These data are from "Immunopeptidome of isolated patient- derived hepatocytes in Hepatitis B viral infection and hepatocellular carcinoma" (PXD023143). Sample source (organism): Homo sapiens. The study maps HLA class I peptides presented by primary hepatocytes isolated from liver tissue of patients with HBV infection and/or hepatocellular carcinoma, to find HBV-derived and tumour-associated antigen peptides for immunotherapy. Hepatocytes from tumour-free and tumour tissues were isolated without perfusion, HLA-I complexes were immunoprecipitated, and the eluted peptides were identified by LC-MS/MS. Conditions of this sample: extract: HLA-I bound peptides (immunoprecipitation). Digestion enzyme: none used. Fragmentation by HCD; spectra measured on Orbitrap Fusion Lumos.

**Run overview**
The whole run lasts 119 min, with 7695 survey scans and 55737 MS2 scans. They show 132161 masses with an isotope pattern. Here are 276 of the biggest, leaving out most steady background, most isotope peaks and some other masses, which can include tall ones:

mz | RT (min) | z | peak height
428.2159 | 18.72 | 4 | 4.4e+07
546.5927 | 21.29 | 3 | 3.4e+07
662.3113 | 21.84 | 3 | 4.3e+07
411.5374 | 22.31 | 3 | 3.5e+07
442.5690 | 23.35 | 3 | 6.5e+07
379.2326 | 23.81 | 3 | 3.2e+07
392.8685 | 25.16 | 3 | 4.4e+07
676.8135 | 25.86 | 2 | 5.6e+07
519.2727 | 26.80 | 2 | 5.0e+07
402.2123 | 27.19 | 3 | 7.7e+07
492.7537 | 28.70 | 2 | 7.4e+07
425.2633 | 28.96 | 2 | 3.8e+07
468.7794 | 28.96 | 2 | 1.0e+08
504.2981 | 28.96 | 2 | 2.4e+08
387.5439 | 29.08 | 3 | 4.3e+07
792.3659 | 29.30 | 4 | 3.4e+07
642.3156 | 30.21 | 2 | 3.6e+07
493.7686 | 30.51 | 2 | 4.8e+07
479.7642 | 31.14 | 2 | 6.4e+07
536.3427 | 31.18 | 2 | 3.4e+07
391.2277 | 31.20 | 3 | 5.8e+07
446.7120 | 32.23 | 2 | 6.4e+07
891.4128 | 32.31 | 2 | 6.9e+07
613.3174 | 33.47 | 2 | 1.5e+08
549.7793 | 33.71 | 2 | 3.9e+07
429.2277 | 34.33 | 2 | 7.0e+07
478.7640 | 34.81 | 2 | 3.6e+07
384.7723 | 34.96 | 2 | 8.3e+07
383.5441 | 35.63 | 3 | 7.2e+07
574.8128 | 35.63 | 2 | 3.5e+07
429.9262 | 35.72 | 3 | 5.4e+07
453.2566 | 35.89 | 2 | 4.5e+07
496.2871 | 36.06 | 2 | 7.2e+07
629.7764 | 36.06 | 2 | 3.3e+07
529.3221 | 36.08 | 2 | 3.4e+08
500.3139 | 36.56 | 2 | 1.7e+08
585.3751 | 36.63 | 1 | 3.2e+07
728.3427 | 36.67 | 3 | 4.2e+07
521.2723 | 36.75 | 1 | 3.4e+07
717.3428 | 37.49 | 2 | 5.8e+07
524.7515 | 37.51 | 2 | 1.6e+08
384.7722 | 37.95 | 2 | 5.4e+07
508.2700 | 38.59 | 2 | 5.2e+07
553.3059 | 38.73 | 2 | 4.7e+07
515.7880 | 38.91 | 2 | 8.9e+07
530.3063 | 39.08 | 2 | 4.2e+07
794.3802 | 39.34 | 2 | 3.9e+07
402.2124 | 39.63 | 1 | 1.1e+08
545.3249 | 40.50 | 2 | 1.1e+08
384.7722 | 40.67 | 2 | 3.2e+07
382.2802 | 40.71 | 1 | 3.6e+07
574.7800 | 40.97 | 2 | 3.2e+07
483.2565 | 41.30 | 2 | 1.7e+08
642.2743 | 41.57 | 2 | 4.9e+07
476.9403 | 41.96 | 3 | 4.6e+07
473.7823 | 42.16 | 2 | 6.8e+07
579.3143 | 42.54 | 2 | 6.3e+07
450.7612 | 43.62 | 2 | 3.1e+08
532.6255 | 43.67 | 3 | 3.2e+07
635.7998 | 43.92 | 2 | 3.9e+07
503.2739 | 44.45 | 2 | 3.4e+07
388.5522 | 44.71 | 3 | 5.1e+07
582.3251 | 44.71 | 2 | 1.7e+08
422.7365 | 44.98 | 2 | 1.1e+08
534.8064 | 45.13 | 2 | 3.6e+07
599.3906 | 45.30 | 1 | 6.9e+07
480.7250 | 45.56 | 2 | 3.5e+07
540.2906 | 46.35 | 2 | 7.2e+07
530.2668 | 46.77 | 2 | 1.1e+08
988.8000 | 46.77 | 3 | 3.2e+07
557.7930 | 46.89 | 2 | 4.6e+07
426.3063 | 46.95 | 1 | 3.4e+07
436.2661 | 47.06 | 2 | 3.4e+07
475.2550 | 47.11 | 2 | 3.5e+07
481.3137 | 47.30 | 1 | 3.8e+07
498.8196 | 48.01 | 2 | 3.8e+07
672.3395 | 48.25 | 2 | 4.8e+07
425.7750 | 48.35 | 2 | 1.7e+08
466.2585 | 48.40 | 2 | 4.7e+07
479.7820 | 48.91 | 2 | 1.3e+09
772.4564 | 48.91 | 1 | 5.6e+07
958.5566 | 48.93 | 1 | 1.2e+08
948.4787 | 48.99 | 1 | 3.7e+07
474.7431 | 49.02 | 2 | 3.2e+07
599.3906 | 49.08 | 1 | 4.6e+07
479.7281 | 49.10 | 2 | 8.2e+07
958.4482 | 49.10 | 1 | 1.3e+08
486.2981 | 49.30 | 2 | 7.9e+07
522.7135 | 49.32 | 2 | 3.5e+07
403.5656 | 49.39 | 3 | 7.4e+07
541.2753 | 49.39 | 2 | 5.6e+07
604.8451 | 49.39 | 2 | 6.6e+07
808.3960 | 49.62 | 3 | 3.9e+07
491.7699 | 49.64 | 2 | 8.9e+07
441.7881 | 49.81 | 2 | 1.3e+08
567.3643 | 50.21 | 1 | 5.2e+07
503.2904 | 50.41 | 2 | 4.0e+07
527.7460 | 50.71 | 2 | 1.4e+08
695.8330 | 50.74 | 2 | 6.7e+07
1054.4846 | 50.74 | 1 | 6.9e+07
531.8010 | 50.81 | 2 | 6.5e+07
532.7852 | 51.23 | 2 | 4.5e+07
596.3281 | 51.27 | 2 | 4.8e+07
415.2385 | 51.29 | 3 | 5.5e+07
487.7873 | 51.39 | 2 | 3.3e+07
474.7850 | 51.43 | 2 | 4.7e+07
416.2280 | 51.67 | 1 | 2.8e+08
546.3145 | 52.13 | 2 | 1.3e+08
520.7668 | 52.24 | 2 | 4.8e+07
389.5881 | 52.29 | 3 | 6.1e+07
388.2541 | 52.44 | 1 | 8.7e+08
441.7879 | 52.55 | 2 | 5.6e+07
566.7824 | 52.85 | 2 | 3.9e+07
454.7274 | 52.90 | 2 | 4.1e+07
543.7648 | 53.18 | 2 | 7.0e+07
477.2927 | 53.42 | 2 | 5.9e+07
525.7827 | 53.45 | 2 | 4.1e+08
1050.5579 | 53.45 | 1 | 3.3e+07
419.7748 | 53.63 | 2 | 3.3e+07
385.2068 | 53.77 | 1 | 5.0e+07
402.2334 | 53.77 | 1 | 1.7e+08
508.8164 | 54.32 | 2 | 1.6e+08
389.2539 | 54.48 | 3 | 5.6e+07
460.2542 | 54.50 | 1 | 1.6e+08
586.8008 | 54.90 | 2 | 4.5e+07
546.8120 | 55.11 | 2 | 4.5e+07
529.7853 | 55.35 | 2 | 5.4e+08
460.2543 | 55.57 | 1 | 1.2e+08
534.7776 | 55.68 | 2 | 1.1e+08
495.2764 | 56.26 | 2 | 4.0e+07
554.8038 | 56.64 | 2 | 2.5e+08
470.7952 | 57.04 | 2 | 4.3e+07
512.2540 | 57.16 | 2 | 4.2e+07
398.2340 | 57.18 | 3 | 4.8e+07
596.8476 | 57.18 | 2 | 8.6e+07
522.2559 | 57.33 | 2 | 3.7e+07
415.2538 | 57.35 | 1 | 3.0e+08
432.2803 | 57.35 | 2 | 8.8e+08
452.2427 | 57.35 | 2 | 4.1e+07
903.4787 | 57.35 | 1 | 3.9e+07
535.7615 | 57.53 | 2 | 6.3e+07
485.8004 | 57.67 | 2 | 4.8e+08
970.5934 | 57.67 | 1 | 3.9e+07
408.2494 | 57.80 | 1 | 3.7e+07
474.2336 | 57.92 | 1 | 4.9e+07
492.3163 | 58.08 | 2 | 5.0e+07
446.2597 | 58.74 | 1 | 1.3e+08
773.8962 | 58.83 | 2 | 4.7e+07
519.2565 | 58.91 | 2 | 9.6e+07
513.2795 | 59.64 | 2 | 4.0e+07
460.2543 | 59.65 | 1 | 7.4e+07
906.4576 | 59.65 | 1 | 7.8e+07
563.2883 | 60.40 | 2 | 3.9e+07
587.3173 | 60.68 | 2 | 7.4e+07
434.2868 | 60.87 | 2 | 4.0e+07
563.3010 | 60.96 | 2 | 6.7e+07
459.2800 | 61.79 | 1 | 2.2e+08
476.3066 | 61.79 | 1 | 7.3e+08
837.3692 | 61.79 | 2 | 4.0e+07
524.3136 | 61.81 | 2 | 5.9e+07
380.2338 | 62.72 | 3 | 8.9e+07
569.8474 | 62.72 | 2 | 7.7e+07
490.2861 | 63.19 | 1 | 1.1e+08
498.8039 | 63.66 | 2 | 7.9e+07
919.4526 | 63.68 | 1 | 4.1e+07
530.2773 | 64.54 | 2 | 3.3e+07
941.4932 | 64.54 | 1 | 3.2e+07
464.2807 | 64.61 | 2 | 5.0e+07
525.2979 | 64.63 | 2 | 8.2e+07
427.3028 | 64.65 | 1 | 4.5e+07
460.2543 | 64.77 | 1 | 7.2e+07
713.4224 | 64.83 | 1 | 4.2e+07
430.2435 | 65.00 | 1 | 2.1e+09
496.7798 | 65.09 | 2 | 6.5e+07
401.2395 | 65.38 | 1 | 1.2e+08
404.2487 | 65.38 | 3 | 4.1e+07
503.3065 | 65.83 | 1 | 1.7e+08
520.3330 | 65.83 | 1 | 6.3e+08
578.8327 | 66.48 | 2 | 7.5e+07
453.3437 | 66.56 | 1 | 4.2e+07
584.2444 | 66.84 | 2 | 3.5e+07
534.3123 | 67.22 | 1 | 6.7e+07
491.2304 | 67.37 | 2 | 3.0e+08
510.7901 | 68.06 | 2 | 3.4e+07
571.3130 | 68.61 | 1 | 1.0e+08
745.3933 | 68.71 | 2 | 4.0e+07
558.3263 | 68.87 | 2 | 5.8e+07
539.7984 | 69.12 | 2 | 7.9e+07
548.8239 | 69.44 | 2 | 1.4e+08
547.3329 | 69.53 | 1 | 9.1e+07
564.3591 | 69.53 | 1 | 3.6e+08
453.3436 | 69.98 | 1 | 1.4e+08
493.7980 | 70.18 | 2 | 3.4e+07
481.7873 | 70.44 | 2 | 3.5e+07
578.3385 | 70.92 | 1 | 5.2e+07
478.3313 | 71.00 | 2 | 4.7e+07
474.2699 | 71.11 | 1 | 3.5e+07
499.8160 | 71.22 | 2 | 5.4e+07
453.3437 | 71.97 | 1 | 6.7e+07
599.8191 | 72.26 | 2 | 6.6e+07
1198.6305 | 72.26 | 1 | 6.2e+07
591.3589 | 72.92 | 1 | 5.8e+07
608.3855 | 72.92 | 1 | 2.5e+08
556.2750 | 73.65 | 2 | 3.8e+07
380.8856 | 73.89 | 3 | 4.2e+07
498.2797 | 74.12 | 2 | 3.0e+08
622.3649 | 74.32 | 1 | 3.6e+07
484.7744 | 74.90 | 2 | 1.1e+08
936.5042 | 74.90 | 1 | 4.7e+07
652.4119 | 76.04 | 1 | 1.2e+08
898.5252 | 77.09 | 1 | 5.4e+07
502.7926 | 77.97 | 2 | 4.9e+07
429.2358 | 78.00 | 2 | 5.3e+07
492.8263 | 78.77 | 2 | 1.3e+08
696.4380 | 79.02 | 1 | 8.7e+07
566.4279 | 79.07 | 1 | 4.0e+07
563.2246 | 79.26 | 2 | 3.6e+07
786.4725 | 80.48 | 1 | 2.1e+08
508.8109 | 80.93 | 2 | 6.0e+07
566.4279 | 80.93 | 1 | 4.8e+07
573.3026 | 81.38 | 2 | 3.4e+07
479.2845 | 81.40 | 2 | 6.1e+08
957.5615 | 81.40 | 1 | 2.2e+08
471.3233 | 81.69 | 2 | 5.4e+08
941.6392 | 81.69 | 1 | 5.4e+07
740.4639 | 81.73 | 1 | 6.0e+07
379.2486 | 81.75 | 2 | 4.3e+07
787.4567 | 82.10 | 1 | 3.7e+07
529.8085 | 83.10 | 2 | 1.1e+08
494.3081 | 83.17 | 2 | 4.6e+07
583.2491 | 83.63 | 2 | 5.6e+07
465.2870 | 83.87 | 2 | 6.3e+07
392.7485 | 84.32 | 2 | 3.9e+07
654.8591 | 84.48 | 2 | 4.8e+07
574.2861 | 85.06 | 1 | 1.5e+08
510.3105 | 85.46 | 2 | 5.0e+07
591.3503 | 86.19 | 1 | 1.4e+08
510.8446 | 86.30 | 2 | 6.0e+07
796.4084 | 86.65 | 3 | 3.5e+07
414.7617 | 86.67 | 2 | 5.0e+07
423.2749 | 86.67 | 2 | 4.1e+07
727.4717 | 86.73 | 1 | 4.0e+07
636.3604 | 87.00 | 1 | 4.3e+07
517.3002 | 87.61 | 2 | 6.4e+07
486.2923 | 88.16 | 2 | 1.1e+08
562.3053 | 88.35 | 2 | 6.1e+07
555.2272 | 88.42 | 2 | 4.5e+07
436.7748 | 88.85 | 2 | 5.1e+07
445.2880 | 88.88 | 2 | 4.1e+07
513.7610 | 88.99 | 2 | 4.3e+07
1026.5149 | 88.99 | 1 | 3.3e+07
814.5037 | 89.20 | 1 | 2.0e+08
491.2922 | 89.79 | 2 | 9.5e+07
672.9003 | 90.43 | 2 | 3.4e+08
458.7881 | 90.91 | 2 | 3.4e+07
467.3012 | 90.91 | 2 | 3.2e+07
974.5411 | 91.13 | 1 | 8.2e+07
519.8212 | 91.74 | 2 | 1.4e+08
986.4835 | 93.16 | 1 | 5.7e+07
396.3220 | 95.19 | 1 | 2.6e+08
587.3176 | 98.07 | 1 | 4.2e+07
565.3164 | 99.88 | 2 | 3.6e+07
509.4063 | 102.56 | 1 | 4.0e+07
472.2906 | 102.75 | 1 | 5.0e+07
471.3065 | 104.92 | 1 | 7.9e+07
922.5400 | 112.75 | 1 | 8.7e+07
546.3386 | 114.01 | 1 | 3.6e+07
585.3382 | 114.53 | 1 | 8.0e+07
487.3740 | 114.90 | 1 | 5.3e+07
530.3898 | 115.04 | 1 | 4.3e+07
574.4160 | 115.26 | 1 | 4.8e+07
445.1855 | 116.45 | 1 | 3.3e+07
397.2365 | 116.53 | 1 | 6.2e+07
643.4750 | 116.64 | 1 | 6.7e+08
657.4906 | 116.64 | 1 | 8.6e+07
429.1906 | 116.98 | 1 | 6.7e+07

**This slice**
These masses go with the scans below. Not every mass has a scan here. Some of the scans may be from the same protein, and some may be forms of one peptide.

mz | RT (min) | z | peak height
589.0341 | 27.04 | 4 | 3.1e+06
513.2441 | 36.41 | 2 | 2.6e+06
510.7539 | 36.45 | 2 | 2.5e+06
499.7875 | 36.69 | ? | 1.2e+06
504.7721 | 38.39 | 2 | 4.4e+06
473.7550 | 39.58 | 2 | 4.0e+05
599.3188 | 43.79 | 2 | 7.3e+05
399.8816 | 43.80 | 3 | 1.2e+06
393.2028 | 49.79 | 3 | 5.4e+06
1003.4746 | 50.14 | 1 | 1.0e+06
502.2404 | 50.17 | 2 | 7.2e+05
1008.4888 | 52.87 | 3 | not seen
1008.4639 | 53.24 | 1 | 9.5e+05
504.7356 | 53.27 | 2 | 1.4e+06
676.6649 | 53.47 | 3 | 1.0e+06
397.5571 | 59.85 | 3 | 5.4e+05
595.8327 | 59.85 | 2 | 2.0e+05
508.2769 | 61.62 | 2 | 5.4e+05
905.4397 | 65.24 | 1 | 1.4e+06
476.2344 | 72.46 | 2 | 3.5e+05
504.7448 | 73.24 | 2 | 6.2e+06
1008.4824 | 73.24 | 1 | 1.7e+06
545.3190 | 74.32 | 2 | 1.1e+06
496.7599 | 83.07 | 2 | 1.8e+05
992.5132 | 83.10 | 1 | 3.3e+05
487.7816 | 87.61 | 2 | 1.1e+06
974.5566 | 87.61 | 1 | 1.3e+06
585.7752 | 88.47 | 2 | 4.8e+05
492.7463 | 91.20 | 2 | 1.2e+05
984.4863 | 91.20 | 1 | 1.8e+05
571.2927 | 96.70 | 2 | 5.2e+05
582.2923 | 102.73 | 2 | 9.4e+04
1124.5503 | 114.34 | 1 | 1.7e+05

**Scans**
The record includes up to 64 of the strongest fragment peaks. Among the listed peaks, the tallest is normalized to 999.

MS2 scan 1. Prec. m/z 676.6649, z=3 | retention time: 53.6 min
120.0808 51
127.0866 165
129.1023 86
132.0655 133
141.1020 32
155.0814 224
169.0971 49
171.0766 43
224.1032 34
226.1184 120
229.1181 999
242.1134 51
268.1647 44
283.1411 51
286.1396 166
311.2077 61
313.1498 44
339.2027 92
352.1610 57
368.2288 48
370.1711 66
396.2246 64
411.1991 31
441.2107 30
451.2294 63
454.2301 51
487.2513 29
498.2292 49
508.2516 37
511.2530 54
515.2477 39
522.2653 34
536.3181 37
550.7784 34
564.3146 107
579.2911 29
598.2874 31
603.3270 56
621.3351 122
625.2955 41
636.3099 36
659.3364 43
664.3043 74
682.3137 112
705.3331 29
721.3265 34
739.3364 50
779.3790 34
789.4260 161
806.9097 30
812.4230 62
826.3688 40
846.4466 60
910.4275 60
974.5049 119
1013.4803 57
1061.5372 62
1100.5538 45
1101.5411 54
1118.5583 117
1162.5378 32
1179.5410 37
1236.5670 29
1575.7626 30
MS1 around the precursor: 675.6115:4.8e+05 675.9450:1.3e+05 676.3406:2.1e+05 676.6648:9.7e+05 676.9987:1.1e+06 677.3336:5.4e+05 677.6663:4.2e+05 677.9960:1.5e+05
Interpretation: none found

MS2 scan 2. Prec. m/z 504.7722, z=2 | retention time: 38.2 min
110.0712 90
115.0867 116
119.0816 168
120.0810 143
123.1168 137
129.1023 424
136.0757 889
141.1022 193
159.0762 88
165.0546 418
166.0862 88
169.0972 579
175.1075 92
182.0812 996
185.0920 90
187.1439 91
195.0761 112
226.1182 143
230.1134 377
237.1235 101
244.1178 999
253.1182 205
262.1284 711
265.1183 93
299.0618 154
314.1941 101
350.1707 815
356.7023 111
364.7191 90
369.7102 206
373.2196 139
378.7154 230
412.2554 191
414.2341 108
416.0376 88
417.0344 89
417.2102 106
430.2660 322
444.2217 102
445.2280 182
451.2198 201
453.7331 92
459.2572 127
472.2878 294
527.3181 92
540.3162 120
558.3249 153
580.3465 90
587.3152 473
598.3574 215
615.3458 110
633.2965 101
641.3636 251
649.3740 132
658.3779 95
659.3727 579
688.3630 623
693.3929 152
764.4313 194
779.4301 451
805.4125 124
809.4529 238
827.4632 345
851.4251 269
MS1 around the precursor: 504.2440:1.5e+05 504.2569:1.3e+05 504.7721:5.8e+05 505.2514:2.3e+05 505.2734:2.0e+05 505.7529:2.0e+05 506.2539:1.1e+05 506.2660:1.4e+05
Interpretation: TQKTVTPAY
Match confidence: near certain, 99%
From: Tight junction protein 1 (TJP1, Q07157)
Fragment ions: y1 = 182.0812, y2 = 253.1182, y3 = 350.1707, y4 = 451.2198, y7 = 779.4301, b2 = 230.1134, b4 = 459.2572, b5 = 558.3249, b6 = 659.3727, b7^2 = 378.7154, b8 = 827.4632, b8^2 = 414.2341, b5-H2O = 540.3162, b6-H2O = 641.3636, b7-H2O^2 = 369.7102, b8-H2O = 809.4529, int. KTVT = 430.2660, imm(Y) = 136.0757

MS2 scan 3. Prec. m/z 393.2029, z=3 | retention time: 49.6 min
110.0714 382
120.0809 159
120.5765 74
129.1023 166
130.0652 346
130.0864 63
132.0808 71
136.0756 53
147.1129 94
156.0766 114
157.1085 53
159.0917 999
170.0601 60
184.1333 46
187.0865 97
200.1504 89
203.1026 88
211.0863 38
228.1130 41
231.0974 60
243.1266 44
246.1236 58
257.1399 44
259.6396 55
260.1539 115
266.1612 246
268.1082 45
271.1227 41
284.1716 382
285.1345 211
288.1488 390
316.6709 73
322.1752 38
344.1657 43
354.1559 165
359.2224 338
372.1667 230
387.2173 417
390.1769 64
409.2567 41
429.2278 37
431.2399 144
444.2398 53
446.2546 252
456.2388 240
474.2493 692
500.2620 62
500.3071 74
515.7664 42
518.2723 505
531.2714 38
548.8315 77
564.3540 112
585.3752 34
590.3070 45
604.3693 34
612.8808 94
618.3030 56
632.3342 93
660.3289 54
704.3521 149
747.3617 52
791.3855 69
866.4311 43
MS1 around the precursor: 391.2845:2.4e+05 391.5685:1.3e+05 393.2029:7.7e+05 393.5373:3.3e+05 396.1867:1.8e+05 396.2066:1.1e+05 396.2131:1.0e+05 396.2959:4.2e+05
Interpretation: RMVSWSFHK
Match confidence: near certain, 99%
From: Fibrinogen beta chain (FGB, P02675)
Fragment ions: y1 = 147.1129, y2 = 284.1716, y3 = 431.2399, y4 = 518.2723, y4^2 = 259.6396, y5 = 704.3521, y6 = 791.3855, b2 = 288.1488, b3 = 387.2173, b4 = 474.2493, b5 = 660.3289, b6 = 747.3617, y1-H2O = 129.1023, y1-NH3 = 130.0864, y2-H2O = 266.1612, y4-H2O = 500.2620, y5-NH3^2 = 344.1657, b2-NH3 = 271.1227, b4-H2O = 456.2388, a2 = 260.1539, a3 = 359.2224, a4 = 446.2546, a5 = 632.3342, int. FH-CO = 257.1399, int. FH = 285.1345, int. SFH-H2O = 354.1559, int. SFH = 372.1667, imm(H) = 110.0714, imm(F) = 120.0809, imm(W) = 159.0917

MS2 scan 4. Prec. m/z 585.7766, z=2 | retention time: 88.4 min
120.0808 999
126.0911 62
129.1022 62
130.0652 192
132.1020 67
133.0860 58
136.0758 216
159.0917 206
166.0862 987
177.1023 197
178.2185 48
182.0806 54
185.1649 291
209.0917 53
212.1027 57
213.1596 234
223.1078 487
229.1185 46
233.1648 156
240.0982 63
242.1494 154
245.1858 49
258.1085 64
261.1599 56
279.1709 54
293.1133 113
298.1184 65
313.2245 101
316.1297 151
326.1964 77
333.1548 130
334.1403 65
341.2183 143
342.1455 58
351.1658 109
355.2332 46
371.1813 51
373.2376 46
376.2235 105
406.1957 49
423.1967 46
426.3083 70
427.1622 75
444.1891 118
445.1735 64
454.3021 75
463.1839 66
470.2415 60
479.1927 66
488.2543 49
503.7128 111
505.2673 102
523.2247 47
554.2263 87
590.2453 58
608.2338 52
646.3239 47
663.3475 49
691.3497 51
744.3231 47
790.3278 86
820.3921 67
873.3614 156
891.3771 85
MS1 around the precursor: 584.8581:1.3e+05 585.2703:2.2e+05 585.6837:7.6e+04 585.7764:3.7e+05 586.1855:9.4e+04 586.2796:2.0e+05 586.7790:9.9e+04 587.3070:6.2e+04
Interpretation: VLYEWEQGF
Match confidence: near certain, 99%
From: Catenin beta-1 (CTNNB1, P35222)
Fragment ions: y1 = 166.0862, y2 = 223.1078, y3 = 351.1658, b2 = 213.1596, b3 = 376.2235, b4 = 505.2673, b5 = 691.3497, b6 = 820.3921, y3-H2O = 333.1548, y3-NH3 = 334.1403, y4-NH3 = 463.1839, a2 = 185.1649, a5 = 663.3475, int. EQ-H2O = 240.0982, int. EQ = 258.1085, int. YE = 293.1133, int. EW-H2O = 298.1184, int. EW = 316.1297, int. LYE = 406.1957, int. EWE-H2O = 427.1622, int. WEQ = 444.1891, int. EWE = 445.1735, int. YEW = 479.1927, int. YEWE = 608.2338, imm(F) = 120.0808, imm(Y) = 136.0758, imm(W) = 159.0917

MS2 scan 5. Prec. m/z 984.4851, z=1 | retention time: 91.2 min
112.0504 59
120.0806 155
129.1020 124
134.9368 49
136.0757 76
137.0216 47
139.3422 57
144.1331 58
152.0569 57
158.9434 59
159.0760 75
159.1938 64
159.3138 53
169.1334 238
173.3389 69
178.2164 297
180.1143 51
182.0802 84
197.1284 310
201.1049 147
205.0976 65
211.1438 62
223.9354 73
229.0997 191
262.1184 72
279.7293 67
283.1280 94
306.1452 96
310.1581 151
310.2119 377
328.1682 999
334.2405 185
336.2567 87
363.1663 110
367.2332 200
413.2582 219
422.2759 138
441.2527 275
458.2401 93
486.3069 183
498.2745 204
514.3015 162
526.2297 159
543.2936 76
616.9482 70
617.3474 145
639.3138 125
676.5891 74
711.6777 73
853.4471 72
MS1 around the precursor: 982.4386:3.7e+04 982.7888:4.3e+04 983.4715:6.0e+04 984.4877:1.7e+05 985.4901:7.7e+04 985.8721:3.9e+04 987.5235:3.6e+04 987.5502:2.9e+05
Interpretation: MPVLGFGTY
Match confidence: near certain, 99%
From: Aldo-keto reductase family 1 member C1 (AKR1C1, Q04828) (or a close relative)
Fragment ions: y1 = 182.0802, y2 = 283.1280, y8 = 853.4471, b2 = 229.0997, b3 = 328.1682, b4 = 441.2527, b5 = 498.2745, y5-H2O = 526.2297, y6-H2O = 639.3138, a2 = 201.1049, a4 = 413.2582, int. GFG = 262.1184, int. FGT = 306.1452, int. PVL = 310.2119, int. GFGT = 363.1663, int. PVLG = 367.2332, int. PVLGF = 514.3015, imm(F) = 120.0806, imm(Y) = 136.0757

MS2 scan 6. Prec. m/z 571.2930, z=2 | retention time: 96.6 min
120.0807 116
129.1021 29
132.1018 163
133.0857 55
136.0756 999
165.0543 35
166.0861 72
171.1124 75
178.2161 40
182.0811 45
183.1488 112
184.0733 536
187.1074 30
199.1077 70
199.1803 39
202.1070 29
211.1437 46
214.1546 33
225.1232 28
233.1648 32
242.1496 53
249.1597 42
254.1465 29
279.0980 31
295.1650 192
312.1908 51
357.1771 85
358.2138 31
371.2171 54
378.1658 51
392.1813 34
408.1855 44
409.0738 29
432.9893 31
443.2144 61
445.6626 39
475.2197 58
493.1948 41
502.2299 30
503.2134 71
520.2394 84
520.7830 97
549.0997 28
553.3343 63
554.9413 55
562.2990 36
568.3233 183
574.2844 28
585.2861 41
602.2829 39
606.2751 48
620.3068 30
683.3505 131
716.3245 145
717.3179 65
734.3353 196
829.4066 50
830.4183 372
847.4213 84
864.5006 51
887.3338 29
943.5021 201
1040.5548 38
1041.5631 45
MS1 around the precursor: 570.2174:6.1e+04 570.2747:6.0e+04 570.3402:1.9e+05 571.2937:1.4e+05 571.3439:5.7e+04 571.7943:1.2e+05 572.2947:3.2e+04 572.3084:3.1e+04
Interpretation: QLDYVDLYL
Match confidence: likely, 75%
Alternative assignments: QLDYVDLYI, long shot, 25%
The I/L forms fit the peaks equally well.
From: Aldo-keto reductase family 1 member C1 (AKR1C1, Q04828) (or a close relative)
Fragment ions for the leading candidate: y1 = 132.1018, y2 = 295.1650, b2 = 242.1496, b3 = 357.1771, b4 = 520.2394, b6 = 734.3353, b7 = 847.4213, b2-NH3 = 225.1232, b4-H2O = 502.2299, b4-NH3 = 503.2134, b5-NH3 = 602.2829, b6-H2O = 716.3245, b7-H2O = 829.4066, a2 = 214.1546, int. DY = 279.0980, int. DYV = 378.1658, int. LDY = 392.1813, int. DYVD = 493.1948, imm(Y) = 136.0756
Probably co-isolated: TPIFDFRVF/2 at m/z 571.31, with y1 = 166.0861, b2 = 199.1077, b3 = 312.1908, y4 = 568.3233, b5 = 574.2844, y5 = 683.3505, y6 = 830.4183, y7 = 943.5021, y8 = 1040.5548

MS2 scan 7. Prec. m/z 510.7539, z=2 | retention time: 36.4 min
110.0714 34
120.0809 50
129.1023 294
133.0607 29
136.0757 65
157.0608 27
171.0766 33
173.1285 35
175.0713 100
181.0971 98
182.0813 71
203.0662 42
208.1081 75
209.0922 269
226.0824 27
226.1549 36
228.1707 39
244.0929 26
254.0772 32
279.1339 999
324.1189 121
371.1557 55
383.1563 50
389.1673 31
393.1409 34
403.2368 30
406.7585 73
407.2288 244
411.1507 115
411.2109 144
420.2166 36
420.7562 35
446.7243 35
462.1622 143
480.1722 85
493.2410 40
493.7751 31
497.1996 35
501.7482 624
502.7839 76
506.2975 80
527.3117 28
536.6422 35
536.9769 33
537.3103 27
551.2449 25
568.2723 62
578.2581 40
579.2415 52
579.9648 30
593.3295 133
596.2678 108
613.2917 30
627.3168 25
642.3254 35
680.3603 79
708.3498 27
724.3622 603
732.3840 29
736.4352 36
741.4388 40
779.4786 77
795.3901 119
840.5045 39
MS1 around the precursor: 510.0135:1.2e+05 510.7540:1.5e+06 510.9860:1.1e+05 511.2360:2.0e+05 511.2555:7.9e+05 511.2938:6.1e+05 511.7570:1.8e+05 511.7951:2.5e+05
Interpretation: QPDSSVKPY
Match confidence: near certain, 99%
From: Fibrinogen beta chain (FGB, P02675)
Fragment ions: y1 = 182.0813, y2 = 279.1339, y3 = 407.2288, y4 = 506.2975, y5 = 593.3295, y6 = 680.3603, y7 = 795.3901, y8^2 = 446.7243, b8^2 = 420.2166, b2-H2O = 208.1081, b2-NH3 = 209.0922, b3-NH3 = 324.1189, b4-NH3 = 411.1507, b5-H2O = 497.1996, b6-H2O = 596.2678, b7-H2O = 724.3622, b8-H2O^2 = 411.2109, prec-H2O^2 = 501.7482, int. SS-H2O = 157.0608, int. SS = 175.0713, int. DS = 203.0662, int. KP = 226.1549, int. VK = 228.1707, int. DSSV = 389.1673, imm(Y) = 136.0757

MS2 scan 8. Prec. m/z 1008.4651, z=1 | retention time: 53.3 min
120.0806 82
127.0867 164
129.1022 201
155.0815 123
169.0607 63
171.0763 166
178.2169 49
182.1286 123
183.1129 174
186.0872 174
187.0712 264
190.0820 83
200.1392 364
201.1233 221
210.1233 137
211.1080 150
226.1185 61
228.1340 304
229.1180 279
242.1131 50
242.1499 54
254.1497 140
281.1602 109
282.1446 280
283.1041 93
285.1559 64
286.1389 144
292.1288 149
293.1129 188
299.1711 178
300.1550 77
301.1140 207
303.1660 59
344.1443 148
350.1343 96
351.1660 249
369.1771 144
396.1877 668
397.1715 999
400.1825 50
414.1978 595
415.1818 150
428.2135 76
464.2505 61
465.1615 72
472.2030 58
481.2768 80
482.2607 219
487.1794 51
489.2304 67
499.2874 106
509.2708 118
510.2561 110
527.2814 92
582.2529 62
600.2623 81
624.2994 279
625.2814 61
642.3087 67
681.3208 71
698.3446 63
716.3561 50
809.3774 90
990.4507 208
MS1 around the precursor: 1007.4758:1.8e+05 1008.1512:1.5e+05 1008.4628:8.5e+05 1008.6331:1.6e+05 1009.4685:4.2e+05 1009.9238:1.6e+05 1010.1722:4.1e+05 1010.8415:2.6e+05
Interpretation: QVADIDGQY
Match confidence: near certain, 99%
From: Catenin beta-1 (CTNNB1, P35222)
Fragment ions: b2 = 228.1340, b3 = 299.1711, b4 = 414.1978, b5 = 527.2814, b6 = 642.3087, y2-H2O = 292.1288, y4-NH3 = 465.1615, b4-H2O = 396.1877, b4-NH3 = 397.1715, b5-H2O = 509.2708, b5-NH3 = 510.2561, b6-H2O = 624.2994, b6-NH3 = 625.2814, b7-H2O = 681.3208, b8-H2O = 809.3774, a2 = 200.1392, a5 = 499.2874, prec-H2O = 990.4507, int. GQ = 186.0872, int. AD = 187.0712, int. DI-CO = 201.1233, int. DI = 229.1180, int. VAD = 286.1389, int. ADI = 300.1550, int. DGQ = 301.1140, int. DID = 344.1443, int. ADID = 415.1818

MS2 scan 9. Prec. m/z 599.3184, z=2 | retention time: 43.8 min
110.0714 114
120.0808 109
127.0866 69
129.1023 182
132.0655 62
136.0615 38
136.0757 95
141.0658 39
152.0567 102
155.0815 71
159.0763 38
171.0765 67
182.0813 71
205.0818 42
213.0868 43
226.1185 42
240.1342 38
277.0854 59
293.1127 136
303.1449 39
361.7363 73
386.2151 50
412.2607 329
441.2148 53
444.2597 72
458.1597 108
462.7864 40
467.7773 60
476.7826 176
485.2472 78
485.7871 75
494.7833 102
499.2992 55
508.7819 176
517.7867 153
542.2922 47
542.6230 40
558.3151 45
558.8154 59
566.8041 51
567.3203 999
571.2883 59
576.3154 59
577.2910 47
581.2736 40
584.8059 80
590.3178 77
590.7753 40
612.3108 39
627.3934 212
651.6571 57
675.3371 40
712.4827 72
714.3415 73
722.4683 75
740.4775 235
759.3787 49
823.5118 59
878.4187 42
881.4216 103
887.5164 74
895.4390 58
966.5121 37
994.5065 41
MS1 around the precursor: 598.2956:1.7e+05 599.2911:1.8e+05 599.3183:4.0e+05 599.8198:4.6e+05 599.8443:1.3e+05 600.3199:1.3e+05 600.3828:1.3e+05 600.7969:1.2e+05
Interpretation: TQRLKIM[Oxidation]EY
Match confidence: near certain, 99%
From: V-type proton ATPase subunit E 1 (ATP6V1E1, P36543) (or a close relative)
Fragment ions: y1 = 182.0813, y3 = 458.1597, b3 = 386.2151, b4 = 499.2992, b5 = 627.3934, b6 = 740.4775, b7 = 887.5164, b7^2 = 444.2597, b8^2 = 508.7819, y2-H2O = 293.1127, b2-NH3 = 213.0868, b6-H2O = 722.4683, b6-H2O^2 = 361.7363, b7-CH4SO = 823.5118, a6 = 712.4827, prec-CH4SO^2 = 567.3203, prec-H2O^2 = 590.3178, imm(Y) = 136.0757

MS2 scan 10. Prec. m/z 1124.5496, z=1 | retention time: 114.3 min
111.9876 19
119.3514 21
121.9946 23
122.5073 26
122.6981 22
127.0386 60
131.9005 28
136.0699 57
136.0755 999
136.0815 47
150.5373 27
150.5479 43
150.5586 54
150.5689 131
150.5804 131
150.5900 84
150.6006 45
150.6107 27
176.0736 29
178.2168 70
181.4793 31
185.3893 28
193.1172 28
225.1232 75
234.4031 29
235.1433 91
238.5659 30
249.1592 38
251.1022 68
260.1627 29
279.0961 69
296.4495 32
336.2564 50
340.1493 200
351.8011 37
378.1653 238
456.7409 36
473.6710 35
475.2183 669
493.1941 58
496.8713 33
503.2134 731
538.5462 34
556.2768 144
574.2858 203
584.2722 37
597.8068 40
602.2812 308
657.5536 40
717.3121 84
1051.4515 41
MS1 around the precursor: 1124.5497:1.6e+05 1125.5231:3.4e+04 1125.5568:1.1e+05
Interpretation: [Gln->pyro-Glu]-QLDYVDLYL
Match confidence: likely, 75%
Alternative assignments: [Gln->pyro-Glu]-QLDYVDLYI, long shot, 25%
The I/L forms fit the peaks equally well.
From: Aldo-keto reductase family 1 member C1 (AKR1C1, Q04828) (or a close relative)
Fragment ions for the leading candidate: b2 = 225.1232, b3 = 340.1493, b4 = 503.2134, b5 = 602.2812, b6 = 717.3121, b5-H2O = 584.2722, a4 = 475.2183, a5 = 574.2858, int. DY-CO = 251.1022, int. DY = 279.0961, int. DYV = 378.1653, int. DYVD = 493.1941, imm(Y) = 136.0755

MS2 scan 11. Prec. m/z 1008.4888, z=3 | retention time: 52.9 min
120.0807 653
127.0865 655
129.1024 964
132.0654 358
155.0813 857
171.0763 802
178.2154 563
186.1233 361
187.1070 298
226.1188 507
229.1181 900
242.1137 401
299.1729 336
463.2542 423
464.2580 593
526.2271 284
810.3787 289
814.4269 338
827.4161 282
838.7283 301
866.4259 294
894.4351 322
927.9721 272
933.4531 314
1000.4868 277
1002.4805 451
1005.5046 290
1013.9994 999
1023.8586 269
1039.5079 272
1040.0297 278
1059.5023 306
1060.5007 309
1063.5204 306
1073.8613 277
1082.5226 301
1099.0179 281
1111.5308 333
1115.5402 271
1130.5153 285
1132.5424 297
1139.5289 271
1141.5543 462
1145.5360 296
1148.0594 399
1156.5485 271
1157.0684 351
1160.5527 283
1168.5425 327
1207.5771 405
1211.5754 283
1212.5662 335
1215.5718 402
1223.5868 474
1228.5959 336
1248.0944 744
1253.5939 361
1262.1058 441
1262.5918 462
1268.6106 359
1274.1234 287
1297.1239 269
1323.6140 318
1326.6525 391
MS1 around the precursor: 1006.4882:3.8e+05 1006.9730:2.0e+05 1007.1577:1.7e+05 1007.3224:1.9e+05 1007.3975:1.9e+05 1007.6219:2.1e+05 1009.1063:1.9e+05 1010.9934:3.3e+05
Interpretation: no reliable match

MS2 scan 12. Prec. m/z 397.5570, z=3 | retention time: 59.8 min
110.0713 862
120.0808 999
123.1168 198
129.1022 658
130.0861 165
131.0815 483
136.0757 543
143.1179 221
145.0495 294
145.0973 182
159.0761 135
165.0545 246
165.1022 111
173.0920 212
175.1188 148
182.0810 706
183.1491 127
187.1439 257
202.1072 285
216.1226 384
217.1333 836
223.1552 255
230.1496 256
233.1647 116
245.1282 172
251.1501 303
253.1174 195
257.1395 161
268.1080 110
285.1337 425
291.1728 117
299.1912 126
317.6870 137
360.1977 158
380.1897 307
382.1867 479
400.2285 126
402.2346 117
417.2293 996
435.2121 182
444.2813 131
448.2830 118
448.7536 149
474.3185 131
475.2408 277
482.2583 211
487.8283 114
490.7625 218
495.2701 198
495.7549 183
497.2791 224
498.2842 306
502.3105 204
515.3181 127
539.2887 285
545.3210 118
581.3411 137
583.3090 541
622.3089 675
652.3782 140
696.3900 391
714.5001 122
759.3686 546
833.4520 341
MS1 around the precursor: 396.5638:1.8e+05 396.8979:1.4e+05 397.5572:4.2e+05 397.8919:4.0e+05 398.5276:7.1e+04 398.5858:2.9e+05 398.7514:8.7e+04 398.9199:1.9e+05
Interpretation: LPFHITKTAY
Match confidence: near certain, 99%
From: P2Y purinoceptor 6 (P2RY6, Q15077)
Fragment ions: y1 = 182.0810, y2 = 253.1174, y4 = 482.2583, y5 = 583.3090, y6 = 696.3900, y7 = 833.4520, y7^2 = 417.2293, y8^2 = 490.7625, y9^2 = 539.2887, b4 = 495.2701, a2 = 183.1491, int. PFH = 382.1867, int. TKTA = 402.2346, int. ITKT = 444.2813, imm(H) = 110.0713, imm(F) = 120.0808, imm(Y) = 136.0757

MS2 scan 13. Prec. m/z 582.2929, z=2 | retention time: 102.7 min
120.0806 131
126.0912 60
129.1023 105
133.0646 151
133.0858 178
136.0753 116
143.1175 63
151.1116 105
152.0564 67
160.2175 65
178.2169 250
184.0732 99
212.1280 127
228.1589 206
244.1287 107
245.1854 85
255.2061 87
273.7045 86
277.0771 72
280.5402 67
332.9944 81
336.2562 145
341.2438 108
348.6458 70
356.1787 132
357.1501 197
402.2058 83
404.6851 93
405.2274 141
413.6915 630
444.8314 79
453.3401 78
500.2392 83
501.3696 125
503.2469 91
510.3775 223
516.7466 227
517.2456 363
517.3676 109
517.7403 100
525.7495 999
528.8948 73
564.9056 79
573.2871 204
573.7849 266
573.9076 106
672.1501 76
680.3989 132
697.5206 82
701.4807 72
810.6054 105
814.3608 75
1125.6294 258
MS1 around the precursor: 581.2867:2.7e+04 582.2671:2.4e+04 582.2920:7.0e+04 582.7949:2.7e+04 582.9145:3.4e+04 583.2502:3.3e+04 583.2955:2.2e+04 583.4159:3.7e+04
Interpretation: no peptide assigned

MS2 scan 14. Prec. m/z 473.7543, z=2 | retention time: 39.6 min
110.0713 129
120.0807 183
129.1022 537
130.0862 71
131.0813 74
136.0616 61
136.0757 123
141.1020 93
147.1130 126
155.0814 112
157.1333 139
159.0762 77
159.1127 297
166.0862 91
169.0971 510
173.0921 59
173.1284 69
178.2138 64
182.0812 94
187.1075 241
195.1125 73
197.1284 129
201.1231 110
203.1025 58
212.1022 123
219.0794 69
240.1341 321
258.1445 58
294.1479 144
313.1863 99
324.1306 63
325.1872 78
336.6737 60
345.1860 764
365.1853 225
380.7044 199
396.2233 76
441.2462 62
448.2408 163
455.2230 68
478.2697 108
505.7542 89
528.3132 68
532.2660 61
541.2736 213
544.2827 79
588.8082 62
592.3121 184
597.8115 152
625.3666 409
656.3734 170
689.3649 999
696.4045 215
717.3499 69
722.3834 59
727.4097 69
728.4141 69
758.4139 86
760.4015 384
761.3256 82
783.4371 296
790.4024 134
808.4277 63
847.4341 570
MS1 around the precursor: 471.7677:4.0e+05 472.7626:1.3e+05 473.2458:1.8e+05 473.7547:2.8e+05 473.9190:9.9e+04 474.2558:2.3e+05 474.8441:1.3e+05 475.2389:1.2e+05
Interpretation: VSAPNIAM[Oxidation]K
Match confidence: near certain, 99%
From: Nuclear pore complex protein Nup214 (NUP214, P35658)
Fragment ions: y1 = 147.1130, y2 = 294.1479, y3 = 365.1853, y4 = 478.2697, y5 = 592.3121, y6 = 689.3649, y6^2 = 345.1860, y7 = 760.4015, y7^2 = 380.7044, y8 = 847.4341, b2 = 187.1075, b3 = 258.1445, y1-H2O = 129.1022, y1-NH3 = 130.0862, y5-CH4SO = 528.3132, y6-CH4SO = 625.3666, y6-CH4SO^2 = 313.1863, y6-NH3^2 = 336.6737, y7-CH4SO = 696.4045, y8-CH4SO = 783.4371, b2-H2O = 169.0971, b3-H2O = 240.1341, a2 = 159.1127, int. SA-CO = 131.0813, int. SA = 159.0762, int. PN = 212.1022, int. AM[Oxidation] = 219.0794, int. PNI = 325.1872, int. APNI = 396.2233

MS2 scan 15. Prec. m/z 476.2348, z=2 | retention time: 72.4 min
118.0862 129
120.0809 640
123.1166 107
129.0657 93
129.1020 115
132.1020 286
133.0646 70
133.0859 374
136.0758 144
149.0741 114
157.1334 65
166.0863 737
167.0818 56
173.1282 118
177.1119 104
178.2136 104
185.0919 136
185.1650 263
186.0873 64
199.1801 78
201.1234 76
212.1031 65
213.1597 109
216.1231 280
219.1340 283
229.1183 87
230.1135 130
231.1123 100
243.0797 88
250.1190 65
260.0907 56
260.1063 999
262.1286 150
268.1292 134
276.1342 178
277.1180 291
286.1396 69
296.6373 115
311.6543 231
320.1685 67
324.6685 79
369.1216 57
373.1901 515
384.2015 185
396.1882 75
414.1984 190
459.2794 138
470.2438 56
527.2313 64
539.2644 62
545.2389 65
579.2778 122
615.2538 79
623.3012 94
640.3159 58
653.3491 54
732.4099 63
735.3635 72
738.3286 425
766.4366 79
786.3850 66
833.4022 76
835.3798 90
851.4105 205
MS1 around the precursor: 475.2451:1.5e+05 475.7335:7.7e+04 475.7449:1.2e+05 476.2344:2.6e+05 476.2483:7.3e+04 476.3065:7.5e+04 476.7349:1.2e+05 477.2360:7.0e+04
Interpretation: MQIPSTQF
Match confidence: very likely, 95%
From: Catenin beta-1 (CTNNB1, P35222)
Fragment ions: y1 = 166.0863, y5 = 579.2778, b2 = 260.1063, b3 = 373.1901, b4 = 470.2438, b7 = 786.3850, y2-H2O = 276.1342, y2-NH3 = 277.1180, b2-NH3 = 243.0797, b5-H2O = 539.2644, b6-H2O = 640.3159, int. PST-H2O = 268.1292, int. PST = 286.1396, int. PSTQ = 414.1984, imm(F) = 120.0809

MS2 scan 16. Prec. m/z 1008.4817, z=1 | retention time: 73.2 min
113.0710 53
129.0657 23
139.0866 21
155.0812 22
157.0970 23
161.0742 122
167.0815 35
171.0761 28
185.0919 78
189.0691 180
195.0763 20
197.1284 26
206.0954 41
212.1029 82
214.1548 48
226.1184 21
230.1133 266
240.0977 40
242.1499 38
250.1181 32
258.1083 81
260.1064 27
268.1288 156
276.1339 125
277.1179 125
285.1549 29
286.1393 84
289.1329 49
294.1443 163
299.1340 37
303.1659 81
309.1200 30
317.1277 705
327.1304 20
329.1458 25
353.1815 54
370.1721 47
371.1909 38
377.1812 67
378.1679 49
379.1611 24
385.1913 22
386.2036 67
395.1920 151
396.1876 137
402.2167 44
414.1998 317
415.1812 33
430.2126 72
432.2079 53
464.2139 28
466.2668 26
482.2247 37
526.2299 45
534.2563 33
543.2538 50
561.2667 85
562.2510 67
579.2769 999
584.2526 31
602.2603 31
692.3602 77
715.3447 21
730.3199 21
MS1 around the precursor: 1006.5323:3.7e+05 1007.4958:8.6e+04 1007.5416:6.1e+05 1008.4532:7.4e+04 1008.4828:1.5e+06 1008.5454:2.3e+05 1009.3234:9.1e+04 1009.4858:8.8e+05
Compared with scan 15, the neutral mass is about 57.02 Da heavier. Shared peaks include scan 15's y5. Shifted by that mass: scan 15's b2 to 317.1277 (b3 here), b3 to 430.2126 (b4 here).
Interpretation: GMQIPSTQF
Match confidence: near certain, 99%
From: Catenin beta-1 (CTNNB1, P35222)
Fragment ions: y2 = 294.1443, y3 = 395.1920, y4 = 482.2247, y5 = 579.2769, y6 = 692.3602, b2 = 189.0691, b3 = 317.1277, b4 = 430.2126, b7 = 715.3447, y2-H2O = 276.1339, y3-H2O = 377.1812, y4-H2O = 464.2139, y5-H2O = 561.2667, y5-NH3 = 562.2510, a2 = 161.0742, a3 = 289.1329, a4 = 402.2167, int. PS-CO = 157.0970, int. PS-H2O = 167.0815, int. PS = 185.0919, int. TQ-H2O = 212.1029, int. QI-CO = 214.1548, int. TQ = 230.1133, int. QI = 242.1499, int. MQ = 260.1064, int. PST-H2O = 268.1288, int. PST = 286.1393, int. PSTQ = 414.1998

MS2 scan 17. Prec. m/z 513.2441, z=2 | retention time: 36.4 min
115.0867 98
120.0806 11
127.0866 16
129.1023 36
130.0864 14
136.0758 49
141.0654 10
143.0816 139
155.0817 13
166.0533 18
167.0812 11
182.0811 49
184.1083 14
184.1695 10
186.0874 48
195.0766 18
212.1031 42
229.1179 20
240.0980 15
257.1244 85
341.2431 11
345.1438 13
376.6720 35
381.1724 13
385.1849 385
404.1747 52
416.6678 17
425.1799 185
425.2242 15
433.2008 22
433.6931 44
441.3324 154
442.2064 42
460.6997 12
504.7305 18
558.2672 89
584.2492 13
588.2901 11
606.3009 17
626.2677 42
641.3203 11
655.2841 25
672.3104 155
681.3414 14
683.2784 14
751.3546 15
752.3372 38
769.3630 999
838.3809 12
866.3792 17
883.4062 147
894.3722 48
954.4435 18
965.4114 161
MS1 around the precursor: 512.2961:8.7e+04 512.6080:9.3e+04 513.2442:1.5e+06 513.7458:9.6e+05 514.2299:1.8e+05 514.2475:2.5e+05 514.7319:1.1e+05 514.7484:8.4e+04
Interpretation: AANPNGRYY
Match confidence: near certain, 99%
From: Fibrinogen beta chain (FGB, P02675)
Fragment ions: y1 = 182.0811, y2 = 345.1438, y4 = 558.2672, y5 = 672.3104, y6 = 769.3630, y6^2 = 385.1849, y7 = 883.4062, y7^2 = 442.2064, y8 = 954.4435, b2 = 143.0816, b3 = 257.1244, b7 = 681.3414, y5-NH3 = 655.2841, y6-NH3 = 752.3372, y6-NH3^2 = 376.6720, y7-NH3 = 866.3792, y7-NH3^2 = 433.6931, b3-NH3 = 240.0980, a2 = 115.0867, prec-NH3^2 = 504.7305, int. NP-CO = 184.1083, int. AN = 186.0874, int. NP = 212.1031, int. PNGR = 425.2242, int. PNGRY = 588.2901, imm(Y) = 136.0758

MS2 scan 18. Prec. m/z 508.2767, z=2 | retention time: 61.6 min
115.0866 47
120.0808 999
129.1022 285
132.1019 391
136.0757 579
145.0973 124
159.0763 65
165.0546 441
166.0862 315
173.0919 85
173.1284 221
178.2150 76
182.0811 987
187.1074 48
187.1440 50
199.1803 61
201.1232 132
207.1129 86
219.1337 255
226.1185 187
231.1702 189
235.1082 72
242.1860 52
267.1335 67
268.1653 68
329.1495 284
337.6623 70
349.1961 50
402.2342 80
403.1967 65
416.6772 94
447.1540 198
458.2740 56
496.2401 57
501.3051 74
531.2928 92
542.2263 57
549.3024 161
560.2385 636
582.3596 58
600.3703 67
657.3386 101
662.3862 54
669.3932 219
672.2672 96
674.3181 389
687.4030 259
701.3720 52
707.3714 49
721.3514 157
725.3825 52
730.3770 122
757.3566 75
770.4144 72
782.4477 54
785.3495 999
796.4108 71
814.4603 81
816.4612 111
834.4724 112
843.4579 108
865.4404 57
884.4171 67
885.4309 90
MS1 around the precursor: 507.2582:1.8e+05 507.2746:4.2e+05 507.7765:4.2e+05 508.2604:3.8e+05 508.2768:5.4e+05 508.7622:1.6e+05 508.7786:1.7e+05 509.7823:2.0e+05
Interpretation: ATIKSVSFY
Match confidence: near certain, 99%
From: Presenilin-1 (PSEN1, P49768)
Fragment ions: y1 = 182.0811, y2 = 329.1495, y6 = 730.3770, y7 = 843.4579, b2 = 173.0919, b5 = 501.3051, b6 = 600.3703, b7 = 687.4030, b8 = 834.4724, b3-H2O = 268.1653, b6-H2O = 582.3596, b7-H2O = 669.3932, b8-H2O = 816.4612, a2 = 145.0973, int. KSVS = 402.2342, imm(F) = 120.0808, imm(Y) = 136.0757

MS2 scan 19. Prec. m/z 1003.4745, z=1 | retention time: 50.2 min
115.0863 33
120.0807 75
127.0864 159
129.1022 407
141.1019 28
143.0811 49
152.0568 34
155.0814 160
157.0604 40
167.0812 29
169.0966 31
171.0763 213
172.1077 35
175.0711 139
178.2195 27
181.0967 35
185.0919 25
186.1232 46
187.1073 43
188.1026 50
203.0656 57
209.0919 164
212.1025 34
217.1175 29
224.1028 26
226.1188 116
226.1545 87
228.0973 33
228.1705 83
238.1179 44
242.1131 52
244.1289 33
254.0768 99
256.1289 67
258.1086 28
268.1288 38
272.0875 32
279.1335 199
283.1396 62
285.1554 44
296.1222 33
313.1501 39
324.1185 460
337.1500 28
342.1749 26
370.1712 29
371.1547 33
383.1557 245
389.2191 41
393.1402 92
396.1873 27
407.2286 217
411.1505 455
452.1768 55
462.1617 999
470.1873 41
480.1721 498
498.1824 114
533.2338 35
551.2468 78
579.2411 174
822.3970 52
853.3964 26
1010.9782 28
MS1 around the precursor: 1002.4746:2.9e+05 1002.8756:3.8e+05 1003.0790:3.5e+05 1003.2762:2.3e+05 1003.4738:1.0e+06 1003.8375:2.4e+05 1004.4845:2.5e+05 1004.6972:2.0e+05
Interpretation: [Gln->pyro-Glu]-QPDSSVKPY
Match confidence: near certain, 99%
From: Fibrinogen beta chain (FGB, P02675)
Fragment ions: y2 = 279.1335, y3 = 407.2286, b2 = 209.0919, b3 = 324.1185, b4 = 411.1505, b5 = 498.1824, b8 = 822.3970, y3-H2O = 389.2191, b4-H2O = 393.1402, b5-H2O = 480.1721, b6-H2O = 579.2411, a2 = 181.0967, a3 = 296.1222, a4 = 383.1557, a5 = 470.1873

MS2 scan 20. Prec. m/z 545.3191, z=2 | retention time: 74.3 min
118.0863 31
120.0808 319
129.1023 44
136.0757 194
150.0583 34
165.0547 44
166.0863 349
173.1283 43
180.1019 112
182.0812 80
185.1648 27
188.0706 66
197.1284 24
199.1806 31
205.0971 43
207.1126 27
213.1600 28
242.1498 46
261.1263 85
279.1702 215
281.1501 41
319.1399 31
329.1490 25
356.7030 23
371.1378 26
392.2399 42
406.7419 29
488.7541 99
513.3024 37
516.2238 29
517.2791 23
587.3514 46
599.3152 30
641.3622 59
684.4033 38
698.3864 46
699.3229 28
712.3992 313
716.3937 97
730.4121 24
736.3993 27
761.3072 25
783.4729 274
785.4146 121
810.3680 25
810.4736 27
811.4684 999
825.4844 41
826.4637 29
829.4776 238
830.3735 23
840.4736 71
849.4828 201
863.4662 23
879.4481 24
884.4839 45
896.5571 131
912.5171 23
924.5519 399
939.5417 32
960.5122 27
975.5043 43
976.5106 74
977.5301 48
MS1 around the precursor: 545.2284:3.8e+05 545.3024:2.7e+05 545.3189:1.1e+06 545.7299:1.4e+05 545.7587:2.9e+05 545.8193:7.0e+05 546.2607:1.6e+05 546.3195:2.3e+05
Interpretation: IIREEAVLF
Match confidence: near certain, 99%
From: Tight junction protein 1 (TJP1, Q07157)
Fragment ions: y1 = 166.0863, y2 = 279.1702, y7 = 863.4662, b5 = 641.3622, b6 = 712.3992, b6^2 = 356.7030, b7 = 811.4684, b8 = 924.5519, a2 = 199.1806, a6 = 684.4033, a7 = 783.4729, a8 = 896.5571, int. VL-CO = 185.1648, int. VL = 213.1600, imm(F) = 120.0808

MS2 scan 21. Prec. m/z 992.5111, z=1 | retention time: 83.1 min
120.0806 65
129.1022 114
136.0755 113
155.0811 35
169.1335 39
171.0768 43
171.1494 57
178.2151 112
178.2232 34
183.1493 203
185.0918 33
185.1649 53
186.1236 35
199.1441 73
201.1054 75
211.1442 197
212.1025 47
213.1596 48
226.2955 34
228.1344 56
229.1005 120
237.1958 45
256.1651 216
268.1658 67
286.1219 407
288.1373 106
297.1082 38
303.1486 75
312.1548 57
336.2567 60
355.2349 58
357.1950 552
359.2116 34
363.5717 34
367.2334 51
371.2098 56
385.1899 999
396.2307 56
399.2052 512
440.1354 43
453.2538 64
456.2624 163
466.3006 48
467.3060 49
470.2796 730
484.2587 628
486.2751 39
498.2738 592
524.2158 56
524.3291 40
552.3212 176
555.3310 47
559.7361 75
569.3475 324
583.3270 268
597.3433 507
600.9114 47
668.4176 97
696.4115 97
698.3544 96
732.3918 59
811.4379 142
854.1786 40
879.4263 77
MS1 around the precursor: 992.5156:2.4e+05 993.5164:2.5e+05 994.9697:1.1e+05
Interpretation: LPMGVVVDY
Match confidence: near certain, 99%
From: Nuclear pore complex protein Nup214 (NUP214, P35658)
Fragment ions: y2 = 297.1082, y8 = 879.4263, b2 = 211.1442, b4 = 399.2052, b5 = 498.2738, b6 = 597.3433, b7 = 696.4115, b8 = 811.4379, a2 = 183.1493, a4 = 371.2098, a5 = 470.2796, a6 = 569.3475, a7 = 668.4176, int. GVV = 256.1651, int. PMG = 286.1219, int. MGV = 288.1373, int. GVVV = 355.2349, int. PMGV = 385.1899, int. PMGVV = 484.2587, int. PMGVVV = 583.3270, imm(Y) = 136.0755

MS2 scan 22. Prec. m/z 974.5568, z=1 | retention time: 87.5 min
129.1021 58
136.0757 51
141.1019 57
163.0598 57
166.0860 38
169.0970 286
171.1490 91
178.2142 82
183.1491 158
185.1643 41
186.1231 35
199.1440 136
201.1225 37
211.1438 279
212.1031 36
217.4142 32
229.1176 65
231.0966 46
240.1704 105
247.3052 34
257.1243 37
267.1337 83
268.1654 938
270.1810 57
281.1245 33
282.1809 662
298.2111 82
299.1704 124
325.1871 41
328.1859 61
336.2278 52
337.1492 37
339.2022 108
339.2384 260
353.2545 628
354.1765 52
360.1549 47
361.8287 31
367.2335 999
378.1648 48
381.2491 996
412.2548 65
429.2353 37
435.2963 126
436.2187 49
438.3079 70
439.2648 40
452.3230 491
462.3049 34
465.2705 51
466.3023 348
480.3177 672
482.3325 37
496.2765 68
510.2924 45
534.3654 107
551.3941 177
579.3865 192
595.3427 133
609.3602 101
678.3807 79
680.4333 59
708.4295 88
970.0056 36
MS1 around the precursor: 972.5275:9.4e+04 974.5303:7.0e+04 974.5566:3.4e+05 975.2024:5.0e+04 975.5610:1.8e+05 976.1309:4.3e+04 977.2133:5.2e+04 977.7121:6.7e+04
Interpretation: LPAVVVETF
Match confidence: near certain, 99%
From: Myc box-dependent-interacting protein 1 (BIN1, O00499)
Fragment ions: y1 = 166.0860, y2 = 267.1337, b2 = 211.1438, b3 = 282.1809, b4 = 381.2491, b5 = 480.3177, b6 = 579.3865, b7 = 708.4295, y3-H2O = 378.1648, b5-H2O = 462.3049, a2 = 183.1491, a4 = 353.2545, a5 = 452.3230, a6 = 551.3941, a7 = 680.4333, int. PAV = 268.1654, int. AVV = 270.1810, int. VVV = 298.2111, int. VVE = 328.1859, int. PAVV = 367.2335, int. VVET = 429.2353, int. PAVVV = 466.3023, int. PAVVVE = 595.3427

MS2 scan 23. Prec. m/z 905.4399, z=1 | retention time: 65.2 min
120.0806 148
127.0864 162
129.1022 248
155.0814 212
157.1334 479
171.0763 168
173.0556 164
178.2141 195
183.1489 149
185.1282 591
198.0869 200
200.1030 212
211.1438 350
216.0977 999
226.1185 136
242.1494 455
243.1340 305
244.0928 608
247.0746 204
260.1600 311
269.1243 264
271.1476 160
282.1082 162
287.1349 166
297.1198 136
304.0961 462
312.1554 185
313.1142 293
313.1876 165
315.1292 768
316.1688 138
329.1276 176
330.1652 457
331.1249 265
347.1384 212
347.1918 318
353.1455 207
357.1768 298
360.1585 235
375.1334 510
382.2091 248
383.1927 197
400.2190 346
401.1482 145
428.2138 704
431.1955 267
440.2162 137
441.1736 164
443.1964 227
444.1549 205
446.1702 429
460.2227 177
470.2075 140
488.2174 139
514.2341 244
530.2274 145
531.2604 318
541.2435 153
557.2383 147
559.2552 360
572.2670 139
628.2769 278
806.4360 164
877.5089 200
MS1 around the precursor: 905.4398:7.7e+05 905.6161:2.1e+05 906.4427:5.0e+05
Interpretation: ALMDGASQL
Match confidence: near certain, 99%
From: Fibrinogen beta chain (FGB, P02675)
Fragment ions: y2 = 260.1600, y3 = 347.1918, b2 = 185.1282, b3 = 316.1688, b4 = 431.1955, b5 = 488.2174, b6 = 559.2552, y2-H2O = 242.1494, y4-H2O = 400.2190, y6-H2O = 572.2670, b5-H2O = 470.2075, b6-H2O = 541.2435, b7-H2O = 628.2769, a2 = 157.1334, a5 = 460.2227, a6 = 531.2604, int. GAS-H2O = 198.0869, int. GAS = 216.0977, int. DGA = 244.0928, int. ASQ-H2O = 269.1243, int. ASQ = 287.1349, int. MDG = 304.0961, int. DGAS = 331.1249, int. LMD = 360.1585, int. MDGA = 375.1334

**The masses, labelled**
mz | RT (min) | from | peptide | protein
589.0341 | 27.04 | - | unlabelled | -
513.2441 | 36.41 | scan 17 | AANPNGRYY | FGB
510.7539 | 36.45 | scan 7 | QPDSSVKPY | FGB
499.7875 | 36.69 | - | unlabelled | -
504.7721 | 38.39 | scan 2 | TQKTVTPAY | TJP1
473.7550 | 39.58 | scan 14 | VSAPNIAM[Oxidation]K | NUP214
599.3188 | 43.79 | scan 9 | TQRLKIM[Oxidation]EY | ATP6V1E1 (or a close relative)
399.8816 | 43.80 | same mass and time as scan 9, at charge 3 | TQRLKIM[Oxidation]EY | ATP6V1E1 (or a close relative)
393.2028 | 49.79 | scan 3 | RMVSWSFHK | FGB
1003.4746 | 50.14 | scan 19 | [Gln->pyro-Glu]-QPDSSVKPY | FGB
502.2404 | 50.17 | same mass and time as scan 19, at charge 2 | [Gln->pyro-Glu]-QPDSSVKPY | FGB
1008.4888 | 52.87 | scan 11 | unlabelled | -
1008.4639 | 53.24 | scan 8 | QVADIDGQY | CTNNB1
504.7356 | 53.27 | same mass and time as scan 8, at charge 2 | QVADIDGQY | CTNNB1
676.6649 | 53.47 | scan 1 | unlabelled | -
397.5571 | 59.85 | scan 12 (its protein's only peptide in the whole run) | LPFHITKTAY | P2RY6 (rests on one peptide)
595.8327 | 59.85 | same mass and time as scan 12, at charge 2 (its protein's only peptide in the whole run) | LPFHITKTAY | P2RY6 (rests on one peptide)
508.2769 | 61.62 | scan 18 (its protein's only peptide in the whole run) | ATIKSVSFY | PSEN1 (rests on one peptide)
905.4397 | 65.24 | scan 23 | ALMDGASQL | FGB
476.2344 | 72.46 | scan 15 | MQIPSTQF | CTNNB1
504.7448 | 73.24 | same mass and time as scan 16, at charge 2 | GMQIPSTQF | CTNNB1
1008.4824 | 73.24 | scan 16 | GMQIPSTQF | CTNNB1
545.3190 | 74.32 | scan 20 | IIREEAVLF | TJP1
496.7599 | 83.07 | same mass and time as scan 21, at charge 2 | LPMGVVVDY | NUP214
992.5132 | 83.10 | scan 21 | LPMGVVVDY | NUP214
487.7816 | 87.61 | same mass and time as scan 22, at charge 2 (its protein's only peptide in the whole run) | LPAVVVETF | BIN1 (rests on one peptide)
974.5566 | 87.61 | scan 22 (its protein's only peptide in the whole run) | LPAVVVETF | BIN1 (rests on one peptide)
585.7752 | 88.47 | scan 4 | VLYEWEQGF | CTNNB1
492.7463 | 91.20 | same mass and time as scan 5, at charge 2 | MPVLGFGTY | AKR1C1 (or a close relative)
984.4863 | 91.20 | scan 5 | MPVLGFGTY | AKR1C1 (or a close relative)
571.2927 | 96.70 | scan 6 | QLDYVDLYL (I or L uncertain) | AKR1C1 (or a close relative)
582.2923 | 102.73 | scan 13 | unlabelled | -
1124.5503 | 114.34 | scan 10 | [Gln->pyro-Glu]-QLDYVDLYL (I or L uncertain) | AKR1C1 (or a close relative)

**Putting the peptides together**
- Scans 2 and 20: 2 peptides of Tight junction protein 1 (TJP1, Q07157). These scans cover residues 478-486 and 1516-1524 of its 1748 residues.
- Scans 3, 7, 17, 19 and 23: 4 peptides of Fibrinogen beta chain (FGB, P02675). These scans cover residues 3-11, 258-266, 382-390 and 439-447 of its 491 residues.
- Scans 4, 8, 15 and 16: 4 peptides of Catenin beta-1 (CTNNB1, P35222). These scans cover residues 62-70, 78-86 and 106-114 of its 781 residues.
- Scans 5, 6 and 10: 2 peptides of Aldo-keto reductase family 1 member C1 (AKR1C1, Q04828). These scans cover residues 16-24 and 107-115 of its 323 residues. Each could also come from a close relative.
- Scans 14 and 21: 2 peptides of Nuclear pore complex protein Nup214 (NUP214, P35658). These scans cover residues 361-369 and 565-573 of its 2090 residues.